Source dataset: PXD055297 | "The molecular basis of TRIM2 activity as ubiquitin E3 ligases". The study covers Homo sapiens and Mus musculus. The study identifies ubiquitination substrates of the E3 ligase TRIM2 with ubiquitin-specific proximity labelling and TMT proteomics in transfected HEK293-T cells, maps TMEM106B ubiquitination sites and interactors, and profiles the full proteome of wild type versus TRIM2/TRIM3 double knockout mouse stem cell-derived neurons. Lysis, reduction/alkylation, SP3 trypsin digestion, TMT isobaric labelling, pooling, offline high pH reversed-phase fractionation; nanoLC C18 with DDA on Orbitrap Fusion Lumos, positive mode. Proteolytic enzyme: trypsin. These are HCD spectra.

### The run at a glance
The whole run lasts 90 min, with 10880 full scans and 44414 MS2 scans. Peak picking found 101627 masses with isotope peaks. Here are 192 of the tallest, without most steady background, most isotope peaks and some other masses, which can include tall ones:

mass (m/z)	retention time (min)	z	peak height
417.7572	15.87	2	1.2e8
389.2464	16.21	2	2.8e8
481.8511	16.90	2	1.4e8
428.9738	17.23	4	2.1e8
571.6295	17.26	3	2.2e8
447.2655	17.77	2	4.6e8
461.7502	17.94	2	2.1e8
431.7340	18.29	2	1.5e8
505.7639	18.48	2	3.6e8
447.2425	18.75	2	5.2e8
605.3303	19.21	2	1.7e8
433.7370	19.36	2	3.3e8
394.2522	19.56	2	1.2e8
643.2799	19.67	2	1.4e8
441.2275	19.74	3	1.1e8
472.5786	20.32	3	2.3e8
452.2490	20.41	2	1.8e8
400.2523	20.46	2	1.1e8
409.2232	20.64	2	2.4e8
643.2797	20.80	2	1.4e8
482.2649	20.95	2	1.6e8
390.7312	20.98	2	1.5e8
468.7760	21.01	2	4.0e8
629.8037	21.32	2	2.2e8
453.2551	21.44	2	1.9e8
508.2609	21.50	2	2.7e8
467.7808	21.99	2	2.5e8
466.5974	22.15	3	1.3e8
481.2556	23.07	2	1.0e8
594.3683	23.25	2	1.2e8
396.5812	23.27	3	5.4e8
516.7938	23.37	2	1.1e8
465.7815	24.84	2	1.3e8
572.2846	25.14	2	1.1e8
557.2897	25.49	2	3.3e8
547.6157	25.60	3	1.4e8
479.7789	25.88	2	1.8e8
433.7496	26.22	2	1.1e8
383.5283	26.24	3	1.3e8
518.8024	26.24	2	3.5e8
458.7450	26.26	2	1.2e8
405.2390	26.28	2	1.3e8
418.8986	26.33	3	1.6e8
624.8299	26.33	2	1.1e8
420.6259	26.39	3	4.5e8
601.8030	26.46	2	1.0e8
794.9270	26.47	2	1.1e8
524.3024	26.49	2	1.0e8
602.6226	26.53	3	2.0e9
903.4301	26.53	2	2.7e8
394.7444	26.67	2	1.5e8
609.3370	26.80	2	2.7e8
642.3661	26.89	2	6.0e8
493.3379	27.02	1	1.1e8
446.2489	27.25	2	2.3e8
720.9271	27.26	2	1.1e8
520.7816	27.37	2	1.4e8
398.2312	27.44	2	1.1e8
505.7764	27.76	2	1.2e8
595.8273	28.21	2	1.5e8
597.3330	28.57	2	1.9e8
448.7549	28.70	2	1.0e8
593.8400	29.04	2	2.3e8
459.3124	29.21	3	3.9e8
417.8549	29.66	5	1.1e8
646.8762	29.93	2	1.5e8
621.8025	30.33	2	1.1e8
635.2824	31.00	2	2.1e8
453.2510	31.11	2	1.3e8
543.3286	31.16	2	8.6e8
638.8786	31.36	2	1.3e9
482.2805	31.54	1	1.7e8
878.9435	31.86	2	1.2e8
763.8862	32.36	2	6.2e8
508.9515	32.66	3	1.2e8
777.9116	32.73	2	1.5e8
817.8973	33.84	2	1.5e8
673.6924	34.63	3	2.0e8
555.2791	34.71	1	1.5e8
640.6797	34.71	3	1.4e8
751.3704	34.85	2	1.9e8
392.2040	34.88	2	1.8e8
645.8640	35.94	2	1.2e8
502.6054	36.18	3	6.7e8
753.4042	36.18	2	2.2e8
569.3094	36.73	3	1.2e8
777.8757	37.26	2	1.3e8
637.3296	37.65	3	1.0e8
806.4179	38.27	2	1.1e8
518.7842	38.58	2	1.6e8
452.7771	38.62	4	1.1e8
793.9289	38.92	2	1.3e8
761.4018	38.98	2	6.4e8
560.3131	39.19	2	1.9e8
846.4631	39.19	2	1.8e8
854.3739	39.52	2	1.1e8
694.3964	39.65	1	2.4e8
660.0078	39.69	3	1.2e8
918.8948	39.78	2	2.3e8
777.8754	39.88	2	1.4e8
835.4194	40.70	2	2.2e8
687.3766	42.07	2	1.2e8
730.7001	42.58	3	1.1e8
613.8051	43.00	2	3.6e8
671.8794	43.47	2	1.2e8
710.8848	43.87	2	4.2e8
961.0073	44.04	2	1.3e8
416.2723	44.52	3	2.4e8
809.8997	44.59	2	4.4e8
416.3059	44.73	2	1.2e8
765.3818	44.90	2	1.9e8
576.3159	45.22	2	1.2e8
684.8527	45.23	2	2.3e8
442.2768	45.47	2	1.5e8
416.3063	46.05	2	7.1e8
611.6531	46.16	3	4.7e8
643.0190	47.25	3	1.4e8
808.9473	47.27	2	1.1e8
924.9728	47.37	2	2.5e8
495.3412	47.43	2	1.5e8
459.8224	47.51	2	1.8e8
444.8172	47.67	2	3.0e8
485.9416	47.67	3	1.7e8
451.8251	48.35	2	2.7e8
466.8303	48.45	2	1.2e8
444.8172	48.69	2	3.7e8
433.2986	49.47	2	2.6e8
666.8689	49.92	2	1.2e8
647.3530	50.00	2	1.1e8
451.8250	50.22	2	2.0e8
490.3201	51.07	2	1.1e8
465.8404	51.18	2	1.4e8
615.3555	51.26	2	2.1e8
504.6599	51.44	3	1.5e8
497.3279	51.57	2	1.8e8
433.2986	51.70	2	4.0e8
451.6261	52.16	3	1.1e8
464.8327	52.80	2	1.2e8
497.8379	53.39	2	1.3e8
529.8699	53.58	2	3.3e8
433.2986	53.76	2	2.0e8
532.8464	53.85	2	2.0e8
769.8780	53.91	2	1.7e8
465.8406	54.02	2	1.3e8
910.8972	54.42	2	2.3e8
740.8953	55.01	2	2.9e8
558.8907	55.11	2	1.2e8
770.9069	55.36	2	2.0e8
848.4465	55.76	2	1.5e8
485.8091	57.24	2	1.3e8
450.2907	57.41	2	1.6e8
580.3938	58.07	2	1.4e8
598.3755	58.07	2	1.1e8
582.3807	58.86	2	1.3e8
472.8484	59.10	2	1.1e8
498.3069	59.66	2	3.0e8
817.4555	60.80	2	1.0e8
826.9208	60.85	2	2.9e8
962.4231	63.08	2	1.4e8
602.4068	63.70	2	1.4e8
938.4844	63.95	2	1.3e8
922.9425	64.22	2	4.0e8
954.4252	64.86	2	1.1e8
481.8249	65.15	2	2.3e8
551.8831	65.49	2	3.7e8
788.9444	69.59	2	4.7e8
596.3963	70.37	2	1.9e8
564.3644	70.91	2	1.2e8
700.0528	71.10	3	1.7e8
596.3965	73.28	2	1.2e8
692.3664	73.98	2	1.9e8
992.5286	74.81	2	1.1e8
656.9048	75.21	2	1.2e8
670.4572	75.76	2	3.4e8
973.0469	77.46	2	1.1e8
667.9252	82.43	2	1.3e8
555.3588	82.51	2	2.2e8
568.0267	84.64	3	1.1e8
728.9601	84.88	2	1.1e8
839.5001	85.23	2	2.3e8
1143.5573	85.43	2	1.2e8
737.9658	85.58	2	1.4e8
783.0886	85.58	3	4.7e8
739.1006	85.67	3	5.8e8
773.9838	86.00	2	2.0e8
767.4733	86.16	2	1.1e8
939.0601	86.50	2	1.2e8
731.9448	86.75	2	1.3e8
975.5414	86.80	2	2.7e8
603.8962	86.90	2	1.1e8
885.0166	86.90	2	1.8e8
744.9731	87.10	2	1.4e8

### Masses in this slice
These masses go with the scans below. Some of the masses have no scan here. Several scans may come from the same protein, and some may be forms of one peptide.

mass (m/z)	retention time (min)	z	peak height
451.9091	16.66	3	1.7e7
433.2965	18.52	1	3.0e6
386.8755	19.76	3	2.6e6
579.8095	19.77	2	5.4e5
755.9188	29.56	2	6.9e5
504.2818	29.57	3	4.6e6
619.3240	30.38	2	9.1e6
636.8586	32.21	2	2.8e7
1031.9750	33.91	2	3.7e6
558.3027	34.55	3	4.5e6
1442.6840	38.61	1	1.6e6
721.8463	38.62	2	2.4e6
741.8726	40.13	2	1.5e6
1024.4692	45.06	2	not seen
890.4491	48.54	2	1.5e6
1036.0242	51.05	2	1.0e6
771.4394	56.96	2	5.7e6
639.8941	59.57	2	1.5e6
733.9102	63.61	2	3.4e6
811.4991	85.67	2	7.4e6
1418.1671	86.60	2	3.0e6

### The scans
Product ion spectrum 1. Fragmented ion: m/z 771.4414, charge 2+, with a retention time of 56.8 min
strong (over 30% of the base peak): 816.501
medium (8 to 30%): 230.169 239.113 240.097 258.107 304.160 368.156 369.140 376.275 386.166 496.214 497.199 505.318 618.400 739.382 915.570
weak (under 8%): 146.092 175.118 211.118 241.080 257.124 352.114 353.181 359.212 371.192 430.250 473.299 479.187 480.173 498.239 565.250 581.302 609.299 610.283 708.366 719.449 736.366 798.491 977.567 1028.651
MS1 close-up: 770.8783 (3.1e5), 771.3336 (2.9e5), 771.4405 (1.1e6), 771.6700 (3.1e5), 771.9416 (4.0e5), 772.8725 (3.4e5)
Interpreted peaks: 816.501 (y5), 240.097 (b2-NH3), 230.169 (cleaved tag), 376.275 (y1), 369.140 (b3-NH3), 258.107 (QE internal), 497.199 (b4-NH3), 386.166 (b3), 915.570 (y6), 505.318 (y2), 496.214 (b4-H2O), 239.113 (b2-H2O), 618.400 (y3), 368.156 (b3-H2O), 610.283 (b5-NH3), 719.449 (y4), 609.299 (b5-H2O), 257.124 (b2), 798.491 (y5-H2O), 371.192 (EQL internal), 1028.651 (y7), 353.181 (EQL-H2O internal), 708.366 (b6-H2O)
Plausible peptides:
1. QQEQLVPTLEK(+229.16) (confidence 0.99)
Protein: Fatty acid synthase (Fasn, P19096)

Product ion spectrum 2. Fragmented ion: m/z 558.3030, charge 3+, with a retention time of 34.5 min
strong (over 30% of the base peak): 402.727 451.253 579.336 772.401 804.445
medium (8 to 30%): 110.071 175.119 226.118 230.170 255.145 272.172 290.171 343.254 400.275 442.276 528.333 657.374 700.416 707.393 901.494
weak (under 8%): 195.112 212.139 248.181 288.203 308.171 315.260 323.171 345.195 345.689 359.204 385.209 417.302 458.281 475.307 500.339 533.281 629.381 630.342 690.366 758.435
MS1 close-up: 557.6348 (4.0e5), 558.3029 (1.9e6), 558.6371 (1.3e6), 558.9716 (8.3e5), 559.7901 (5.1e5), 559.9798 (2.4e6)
Interpreted peaks: 772.401 (b5), 451.253 (y8²⁺), 804.445 (y7), 579.336 (y5), 402.727 (y7²⁺), 442.276 (y4), 230.170 (cleaved tag), 528.333 (b3), 290.171 (y5²⁺), 707.393 (y6), 657.374 (b4), 343.254 (b1), 272.172 (y2), 901.494 (y8), 400.275 (b2), 110.071 (Imm-H), 175.119 (y1), 255.145 (y2-NH3), 226.118 (PQ internal), 345.689 (y6-NH3²⁺), 690.366 (y6-NH3), 629.381 (a4), 315.260 (a1), 500.339 (a3), 323.171 (PPQ internal), 195.112 (PP internal), 533.281 (PQHGL internal), 308.171 (HGL internal)
Plausible peptides:
1. (+229.16)-LGQEDPPQHGLPR (confidence 0.99)
Protein: Fatty acid synthase (Fasn, P19096)

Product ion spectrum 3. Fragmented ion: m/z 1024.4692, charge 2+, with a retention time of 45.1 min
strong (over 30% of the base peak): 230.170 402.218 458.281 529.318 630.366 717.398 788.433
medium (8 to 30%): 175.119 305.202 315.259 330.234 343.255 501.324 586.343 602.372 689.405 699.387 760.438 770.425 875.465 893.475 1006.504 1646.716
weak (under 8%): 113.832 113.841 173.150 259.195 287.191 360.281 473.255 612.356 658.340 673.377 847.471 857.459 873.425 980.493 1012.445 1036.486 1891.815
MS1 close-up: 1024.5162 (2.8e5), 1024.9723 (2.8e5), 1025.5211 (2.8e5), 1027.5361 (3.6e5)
Interpreted peaks: 230.170 (cleaved tag), 402.218 (b2), 1646.716 (y15), 175.119 (y1), 287.191 (b1), 473.255 (b3), 658.340 (b5), 873.425 (b7), 259.195 (a1), 1012.445 (y9), 1036.486 (b8)
Plausible peptides:
1. (+229.16)-GN(+0.98)AGQTNYGFANSTMER (confidence 0.90)
Protein: Fatty acid synthase (Fasn, P19096)

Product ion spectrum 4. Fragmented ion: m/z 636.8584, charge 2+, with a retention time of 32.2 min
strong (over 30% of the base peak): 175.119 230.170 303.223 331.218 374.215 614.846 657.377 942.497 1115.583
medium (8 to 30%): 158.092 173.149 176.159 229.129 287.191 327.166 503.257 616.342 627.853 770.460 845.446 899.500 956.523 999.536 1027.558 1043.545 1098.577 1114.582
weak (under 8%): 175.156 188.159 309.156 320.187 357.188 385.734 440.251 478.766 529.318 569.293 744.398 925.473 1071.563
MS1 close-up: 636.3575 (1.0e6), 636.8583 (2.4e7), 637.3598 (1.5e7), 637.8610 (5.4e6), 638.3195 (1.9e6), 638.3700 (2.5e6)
Interpreted peaks: 942.497 (y9), 331.218 (b1), 230.170 (cleaved tag), 303.223 (a1), 374.215 (y4), 175.119 (y1), 657.377 (b4), 627.853 (precursor-H2O²⁺), 899.500 (b6), 229.129 (y2-NH3), 770.460 (b5), 327.166 (PTQ internal), 616.342 (y6), 1027.558 (b8), 158.092 (y1-NH3), 956.523 (b7), 845.446 (y8), 503.257 (y5), 744.398 (y7), 309.156 (PTQ-H2O internal), 529.318 (b3), 357.188 (y4-NH3), 925.473 (y9-NH3), 440.251 (PTQL internal), 569.293 (PTQLE internal)
Plausible peptides:
1. (+229.16)-TPTQLEGAAR (confidence 0.99)
Protein: Metastasis-associated protein MTA2 (Mta2, Q9R190)

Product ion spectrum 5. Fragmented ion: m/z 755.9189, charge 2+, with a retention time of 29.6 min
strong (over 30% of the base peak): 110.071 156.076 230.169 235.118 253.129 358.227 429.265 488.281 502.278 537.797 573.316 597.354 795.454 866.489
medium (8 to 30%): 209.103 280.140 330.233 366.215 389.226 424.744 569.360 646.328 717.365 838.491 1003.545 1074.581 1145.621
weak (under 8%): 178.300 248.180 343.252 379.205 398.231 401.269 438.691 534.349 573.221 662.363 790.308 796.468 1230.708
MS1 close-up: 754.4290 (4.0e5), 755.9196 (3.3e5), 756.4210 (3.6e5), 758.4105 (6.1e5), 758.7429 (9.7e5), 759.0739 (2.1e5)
Interpreted peaks: 253.129 (y2), 502.278 (b8²⁺), 866.489 (b7), 537.797 (b9²⁺), 235.118 (y2-H2O), 156.076 (y1), 110.071 (Imm-H), 597.354 (b4), 573.316 (b10²⁺), 429.265 (b2), 230.169 (cleaved tag), 358.227 (b1), 795.454 (b6), 1145.621 (b10), 1074.581 (b9), 1003.545 (b8), 280.140 (AHA internal), 330.233 (a1), 838.491 (a7), 209.103 (AH internal), 366.215 (y3), 569.360 (a4), 401.269 (a2)
Plausible peptides:
1. (+229.16)-QAPAPTAHAALPH (confidence 0.99)
Protein: Fatty acid synthase (Fasn, P19096)

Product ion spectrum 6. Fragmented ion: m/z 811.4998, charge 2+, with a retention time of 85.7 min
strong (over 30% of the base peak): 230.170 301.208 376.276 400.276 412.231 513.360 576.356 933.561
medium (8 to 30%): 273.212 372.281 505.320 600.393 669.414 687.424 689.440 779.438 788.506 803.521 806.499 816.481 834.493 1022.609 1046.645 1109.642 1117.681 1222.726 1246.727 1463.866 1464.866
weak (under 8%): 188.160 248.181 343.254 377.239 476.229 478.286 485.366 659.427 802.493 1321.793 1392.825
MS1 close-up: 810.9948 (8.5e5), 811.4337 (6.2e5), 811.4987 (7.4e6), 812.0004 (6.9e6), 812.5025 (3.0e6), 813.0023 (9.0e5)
Interpreted peaks: 230.170 (cleaved tag), 301.208 (b1), 400.276 (b2), 376.276 (y1), 513.360 (b3), 576.356 (y3), 933.561 (b7), 834.493 (b6), 689.440 (y4), 505.320 (y2), 687.424 (b5), 273.212 (a1), 372.281 (a2), 600.393 (b4), 1109.642 (y8), 1046.645 (b8), 1222.726 (y9), 788.506 (y5), 816.481 (b6-H2O), 1117.681 (b9), 1022.609 (y7), 669.414 (b5-H2O), 806.499 (a6), 1246.727 (b10), 1321.793 (y10), 485.366 (a3), 659.427 (a5), 802.493 (precursor-H2O²⁺)
Plausible peptides:
1. (+229.16)-AVLSSFVLAEK(+229.16) (confidence 0.99)
Protein: Fatty acid synthase (Fasn, P19096)

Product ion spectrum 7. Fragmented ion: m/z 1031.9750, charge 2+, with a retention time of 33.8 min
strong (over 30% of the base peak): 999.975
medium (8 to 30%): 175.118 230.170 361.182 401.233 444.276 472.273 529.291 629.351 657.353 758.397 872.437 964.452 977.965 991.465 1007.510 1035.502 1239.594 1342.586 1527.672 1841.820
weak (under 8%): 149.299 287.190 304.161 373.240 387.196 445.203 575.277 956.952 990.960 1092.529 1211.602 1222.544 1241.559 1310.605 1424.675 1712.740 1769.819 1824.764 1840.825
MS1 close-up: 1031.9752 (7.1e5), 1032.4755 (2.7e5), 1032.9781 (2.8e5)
Interpreted peaks: 999.975 (precursor-CH4SO²⁺), 230.170 (cleaved tag), 175.118 (y1), 401.233 (b2), 872.437 (b7), 657.353 (b5), 964.452 (y9-CH4SO), 529.291 (b4), 472.273 (b3), 444.276 (a3), 1527.672 (y14-CH4SO), 1035.502 (b8), 1007.510 (a8), 1239.594 (b10), 758.397 (b6), 629.351 (a5), 287.190 (b1), 1424.675 (b12), 1092.529 (b9), 1211.602 (a10), 373.240 (a2), 387.196 (y3-CH4SO), 575.277 (y5-CH4SO), 304.161 (y2)
Plausible peptides:
1. (+229.16)-GNAGQTNYGFANSTM(+15.99)ER (confidence 0.99)
Protein: Fatty acid synthase (Fasn, P19096)

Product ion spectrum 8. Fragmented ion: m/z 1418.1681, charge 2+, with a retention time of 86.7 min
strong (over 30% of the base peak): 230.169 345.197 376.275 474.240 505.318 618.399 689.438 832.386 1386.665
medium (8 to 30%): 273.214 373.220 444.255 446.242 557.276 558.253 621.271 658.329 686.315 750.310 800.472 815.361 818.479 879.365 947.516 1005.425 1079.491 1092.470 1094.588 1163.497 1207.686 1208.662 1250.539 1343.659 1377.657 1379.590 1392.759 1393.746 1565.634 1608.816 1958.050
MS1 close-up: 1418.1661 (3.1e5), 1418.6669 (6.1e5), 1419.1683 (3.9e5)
Interpreted peaks: 230.169 (cleaved tag), 376.275 (y1), 689.438 (y4), 474.240 (b2), 618.399 (y3), 505.318 (y2), 345.197 (b1), 446.242 (a2), 818.479 (y5), 1094.588 (y7), 947.516 (y6), 1207.686 (y8), 800.472 (y5-H2O), 1608.816 (y12-NH3)
Plausible peptides:
1. (+229.16)-DEMEEWSASEAMLFEEALEK(+229.16) via the M+3 peak (confidence 0.90)
Protein: Metastasis-associated protein MTA2 (Mta2, Q9R190)

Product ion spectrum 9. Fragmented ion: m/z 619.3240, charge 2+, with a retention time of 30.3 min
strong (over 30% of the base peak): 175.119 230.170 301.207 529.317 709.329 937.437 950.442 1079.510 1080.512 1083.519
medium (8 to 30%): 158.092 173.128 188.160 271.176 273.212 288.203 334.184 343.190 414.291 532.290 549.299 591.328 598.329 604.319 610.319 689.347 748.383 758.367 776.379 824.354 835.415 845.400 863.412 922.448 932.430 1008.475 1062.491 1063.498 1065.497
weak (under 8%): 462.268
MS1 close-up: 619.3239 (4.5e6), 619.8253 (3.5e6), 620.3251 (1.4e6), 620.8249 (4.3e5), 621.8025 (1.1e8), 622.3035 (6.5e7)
Interpreted peaks: 709.329 (y6), 175.119 (y1), 529.317 (b3), 230.170 (cleaved tag), 301.207 (b1), 950.442 (b7), 937.437 (y8), 610.319 (precursor-H2O²⁺), 932.430 (b7-H2O), 273.212 (a1), 776.379 (b5), 863.412 (b6), 414.291 (b2), 689.347 (b4), 824.354 (y7), 158.092 (y1-NH3), 271.176 (y2-NH3), 922.448 (a7), 845.400 (b6-H2O), 549.299 (y5), 288.203 (y2), 748.383 (a5), 835.415 (a6), 758.367 (b5-H2O), 462.268 (y4)
Plausible peptides:
1. (+229.16)-ALDC(+57.02)SSSIR (confidence 0.99)
Protein: Metastasis-associated protein MTA2 (Mta2, Q9R190)

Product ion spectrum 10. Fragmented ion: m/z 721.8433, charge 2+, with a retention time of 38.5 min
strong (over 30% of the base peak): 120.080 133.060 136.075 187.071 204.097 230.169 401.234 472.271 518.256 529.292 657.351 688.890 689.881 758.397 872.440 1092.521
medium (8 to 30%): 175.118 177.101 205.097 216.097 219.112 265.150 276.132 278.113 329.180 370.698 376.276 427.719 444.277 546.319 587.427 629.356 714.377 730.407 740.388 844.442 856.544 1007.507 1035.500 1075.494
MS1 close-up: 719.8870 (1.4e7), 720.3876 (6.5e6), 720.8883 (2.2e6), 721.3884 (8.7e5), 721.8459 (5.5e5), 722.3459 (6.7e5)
Against scan 7, the neutral mass is about 620.26 Da lighter. Shared peaks include that scan's b2, b3, b4, b5, b6, b7, b8 and b9.
Interpreted peaks: 657.351 (b5), 872.440 (b7), 120.080 (Imm-F), 230.169 (cleaved tag), 529.292 (b4), 1092.521 (b9), 472.271 (b3), 136.075 (Imm-Y), 204.097 (y2), 758.397 (b6), 133.060 (y1), 187.071 (y2-NH3), 401.234 (b2), 205.097 (GF internal), 629.356 (a5), 177.101 (GF-CO internal), 844.442 (a7), 740.388 (b6-H2O), 1007.507 (a8), 1035.500 (b8), 216.097 (TN internal), 1075.494 (b9-NH3), 444.277 (a3), 730.407 (a6), 219.112 (FA internal), 278.113 (NY internal), 276.132 (GFA internal)
Plausible peptides:
1. (+229.16)-GNAGQTNYGFAN (confidence 0.99)
Protein: Fatty acid synthase (Fasn, P19096)

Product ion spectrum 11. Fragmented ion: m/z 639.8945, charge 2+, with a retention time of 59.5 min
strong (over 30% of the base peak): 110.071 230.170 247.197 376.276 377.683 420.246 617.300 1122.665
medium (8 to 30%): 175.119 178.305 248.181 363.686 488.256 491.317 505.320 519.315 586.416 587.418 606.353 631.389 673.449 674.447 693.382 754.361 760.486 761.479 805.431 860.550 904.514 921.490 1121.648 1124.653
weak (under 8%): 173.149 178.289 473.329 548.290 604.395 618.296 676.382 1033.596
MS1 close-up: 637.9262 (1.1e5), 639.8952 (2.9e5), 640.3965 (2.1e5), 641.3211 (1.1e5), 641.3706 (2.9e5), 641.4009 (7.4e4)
Interpreted peaks: 230.170 (cleaved tag), 376.276 (y1), 420.246 (b1), 586.416 (y3), 760.486 (y5), 519.315 (b2), 606.353 (b3), 491.317 (a2), 693.382 (b4), 673.449 (y4), 631.389 (precursor-NH3²⁺)
Plausible peptides:
1. (+229.16)-W(+3.99)VSSPLK(+229.16) (confidence 0.90)
Protein: Fatty acid synthase (Fasn, P19096) (or a close relative)

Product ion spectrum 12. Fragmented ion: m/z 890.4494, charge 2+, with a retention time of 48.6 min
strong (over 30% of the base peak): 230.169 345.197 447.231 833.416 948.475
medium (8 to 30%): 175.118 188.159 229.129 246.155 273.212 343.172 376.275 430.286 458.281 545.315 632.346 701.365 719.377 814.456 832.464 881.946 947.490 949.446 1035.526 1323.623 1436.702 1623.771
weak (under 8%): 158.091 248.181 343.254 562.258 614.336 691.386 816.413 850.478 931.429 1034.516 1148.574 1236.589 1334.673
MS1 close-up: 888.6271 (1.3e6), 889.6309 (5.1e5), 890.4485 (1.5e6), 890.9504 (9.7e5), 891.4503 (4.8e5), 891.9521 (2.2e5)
Interpreted peaks: 447.231 (y4), 345.197 (b1), 833.416 (y8), 230.169 (cleaved tag), 458.281 (b2), 175.118 (y1), 947.490 (b7), 719.377 (b5), 545.315 (b3), 430.286 (a2), 632.346 (b4), 229.129 (y2-NH3), 701.365 (b5-H2O), 832.464 (b6), 246.155 (y2), 343.172 (y3-NH3), 881.946 (precursor-NH3²⁺), 814.456 (b6-H2O), 158.091 (y1-NH3), 691.386 (a5), 614.336 (b4-H2O), 1034.516 (b8), 562.258 (y5)
Plausible peptides:
1. (+229.16)-DISSSLN(+0.98)SLADSNAR (confidence 0.99)
Protein: Metastasis-associated protein MTA2 (Mta2, Q9R190)

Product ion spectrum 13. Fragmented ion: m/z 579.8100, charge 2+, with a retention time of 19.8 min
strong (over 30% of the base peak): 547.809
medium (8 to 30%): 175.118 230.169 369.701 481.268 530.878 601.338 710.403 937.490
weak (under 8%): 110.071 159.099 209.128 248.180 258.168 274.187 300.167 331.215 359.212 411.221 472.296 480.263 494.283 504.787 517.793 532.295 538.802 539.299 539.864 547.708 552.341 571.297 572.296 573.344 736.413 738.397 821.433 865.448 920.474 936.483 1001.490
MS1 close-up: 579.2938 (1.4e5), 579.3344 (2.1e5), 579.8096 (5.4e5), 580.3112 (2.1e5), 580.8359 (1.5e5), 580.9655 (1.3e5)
Interpreted peaks: 547.809 (precursor-CH4SO²⁺), 601.338 (b3), 175.118 (y1), 230.169 (cleaved tag), 710.403 (a4), 369.701 (b4²⁺), 738.397 (b4), 494.283 (y4-CH4SO), 359.212 (b1), 110.071 (Imm-H), 821.433 (b5-CH4SO), 736.413 (y6-CH4SO), 472.296 (b2), 331.215 (a1), 274.187 (y2), 573.344 (a3), 571.297 (precursor-NH3²⁺)
Plausible peptides:
1. (+229.16)-ELEHM(+15.99)VR (confidence 0.99)
Protein: D-aminoacyl-tRNA deacylase 1 (Dtd1, Q9DD18)

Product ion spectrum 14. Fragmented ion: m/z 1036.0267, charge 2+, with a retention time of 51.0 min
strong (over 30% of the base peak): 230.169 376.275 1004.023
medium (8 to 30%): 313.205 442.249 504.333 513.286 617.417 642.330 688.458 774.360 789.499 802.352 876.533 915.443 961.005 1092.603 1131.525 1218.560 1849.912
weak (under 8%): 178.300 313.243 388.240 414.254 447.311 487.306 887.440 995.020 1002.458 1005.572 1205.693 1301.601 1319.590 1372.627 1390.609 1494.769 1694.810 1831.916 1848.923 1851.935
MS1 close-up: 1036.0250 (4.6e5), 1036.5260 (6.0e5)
Interpreted peaks: 1004.023 (precursor-CH4SO²⁺), 230.169 (cleaved tag), 376.275 (y1), 504.333 (y2), 642.330 (b4-CH4SO), 442.249 (b2-CH4SO), 513.286 (b3-CH4SO), 688.458 (y4), 876.533 (y6), 1092.603 (y8), 789.499 (y5), 617.417 (y3), 915.443 (b6-CH4SO), 1005.572 (y7), 1205.693 (y9), 1494.769 (y11), 1319.590 (b10-CH4SO), 487.306 (y2-NH3)
Plausible peptides:
1. (+229.16)-M(+15.99)EAEC(+57.02)LSESTALQK(+229.16) (confidence 0.99)
Protein: Fatty acid synthase (Fasn, P19096)

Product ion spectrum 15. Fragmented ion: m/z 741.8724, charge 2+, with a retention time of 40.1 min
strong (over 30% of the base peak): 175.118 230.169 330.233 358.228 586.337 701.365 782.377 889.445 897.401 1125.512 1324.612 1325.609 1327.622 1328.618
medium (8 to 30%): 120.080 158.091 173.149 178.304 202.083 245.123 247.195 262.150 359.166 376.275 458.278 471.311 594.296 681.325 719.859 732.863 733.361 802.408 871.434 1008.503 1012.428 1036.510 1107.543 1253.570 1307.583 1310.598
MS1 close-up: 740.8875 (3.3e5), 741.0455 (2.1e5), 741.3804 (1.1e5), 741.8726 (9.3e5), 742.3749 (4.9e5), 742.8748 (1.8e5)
Interpreted peaks: 782.377 (y7), 230.169 (cleaved tag), 358.228 (b1), 701.365 (b4), 897.401 (y8), 586.337 (b3), 889.445 (b6), 330.233 (a1), 175.118 (y1), 1125.512 (y10), 733.361 (precursor-NH3²⁺), 1036.510 (b7), 471.311 (b2), 359.166 (y3-NH3), 871.434 (b6-H2O), 732.863 (precursor-H2O²⁺), 120.080 (Imm-F), 245.123 (y2-NH3), 1107.543 (b8), 802.408 (b5), 1012.428 (y9), 158.091 (y1-NH3), 262.150 (y2), 594.296 (y5), 202.083 (NS internal), 681.325 (y6)
Plausible peptides:
1. (+229.16)-QLDDTSFANSR (confidence 0.99)
Protein: Fatty acid synthase (Fasn, P19096)

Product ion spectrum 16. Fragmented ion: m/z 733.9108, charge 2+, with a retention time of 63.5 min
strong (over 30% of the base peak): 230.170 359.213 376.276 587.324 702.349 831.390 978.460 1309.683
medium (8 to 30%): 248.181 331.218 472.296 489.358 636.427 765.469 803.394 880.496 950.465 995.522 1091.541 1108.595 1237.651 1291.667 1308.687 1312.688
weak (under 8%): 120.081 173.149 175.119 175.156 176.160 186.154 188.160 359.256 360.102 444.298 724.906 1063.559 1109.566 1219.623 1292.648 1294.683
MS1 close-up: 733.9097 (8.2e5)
Interpreted peaks: 230.170 (cleaved tag), 376.276 (y1), 359.213 (b1), 702.349 (b4), 831.390 (b5), 587.324 (b3), 978.460 (b6), 765.469 (y4), 1091.541 (b7), 880.496 (y5), 636.427 (y3), 331.218 (a1), 472.296 (b2), 489.358 (y2), 995.522 (y6), 950.465 (a6), 803.394 (a5), 724.906 (precursor-H2O²⁺), 444.298 (a2), 360.102 (DDE internal), 120.081 (Imm-F)
Plausible peptides:
1. (+229.16)-EIDDEFIK(+229.16) (confidence 0.99)
Protein: Atlastin-1 (Atl1, Q8BH66)

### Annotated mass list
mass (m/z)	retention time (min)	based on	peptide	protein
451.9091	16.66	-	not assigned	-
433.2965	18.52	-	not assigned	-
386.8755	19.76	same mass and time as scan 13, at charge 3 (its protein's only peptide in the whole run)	(+229.16)-ELEHM(+15.99)VR	Dtd1 (rests on one peptide)
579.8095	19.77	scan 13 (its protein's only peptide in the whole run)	(+229.16)-ELEHM(+15.99)VR	Dtd1 (rests on one peptide)
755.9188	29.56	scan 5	(+229.16)-QAPAPTAHAALPH	Fasn
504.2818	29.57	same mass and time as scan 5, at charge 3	(+229.16)-QAPAPTAHAALPH	Fasn
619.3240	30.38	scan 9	(+229.16)-ALDC(+57.02)SSSIR	Mta2
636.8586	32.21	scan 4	(+229.16)-TPTQLEGAAR	Mta2
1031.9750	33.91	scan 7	(+229.16)-GNAGQTNYGFANSTM(+15.99)ER	Fasn
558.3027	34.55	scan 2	(+229.16)-LGQEDPPQHGLPR	Fasn
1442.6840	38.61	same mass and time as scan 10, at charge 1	(+229.16)-GNAGQTNYGFAN	Fasn
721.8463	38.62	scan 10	(+229.16)-GNAGQTNYGFAN	Fasn
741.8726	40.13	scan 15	(+229.16)-QLDDTSFANSR	Fasn
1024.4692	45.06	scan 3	(+229.16)-GN(+0.98)AGQTNYGFANSTMER	Fasn
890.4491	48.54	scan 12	(+229.16)-DISSSLN(+0.98)SLADSNAR	Mta2
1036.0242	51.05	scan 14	(+229.16)-M(+15.99)EAEC(+57.02)LSESTALQK(+229.16)	Fasn
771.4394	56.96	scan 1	QQEQLVPTLEK(+229.16)	Fasn
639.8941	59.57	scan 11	(+229.16)-W(+3.99)VSSPLK(+229.16)	Fasn (or a close relative)
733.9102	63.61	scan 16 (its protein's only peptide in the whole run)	(+229.16)-EIDDEFIK(+229.16)	Atl1 (rests on one peptide)
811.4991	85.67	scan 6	(+229.16)-AVLSSFVLAEK(+229.16)	Fasn
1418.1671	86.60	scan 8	(+229.16)-DEMEEWSASEAMLFEEALEK(+229.16) via the M+3 peak	Mta2

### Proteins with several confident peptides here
- Scans 1, 2, 3, 5, 6, 7, 10, 11, 14 and 15: 9 peptides of Fatty acid synthase (Fasn, P19096). These scans cover residues 410-422, 1107-1117, 1124-1137, 1163-1175, 1539-1545, 1707-1717, 2020-2036 and 2097-2107 of its 2504 residues. 1 of the peptides could also come from a close relative.
- Scans 4, 8, 9 and 12: 4 peptides of Metastasis-associated protein MTA2 (Mta2, Q9R190). These scans cover residues 50-64, 206-214, 263-282 and 406-415 of its 668 residues.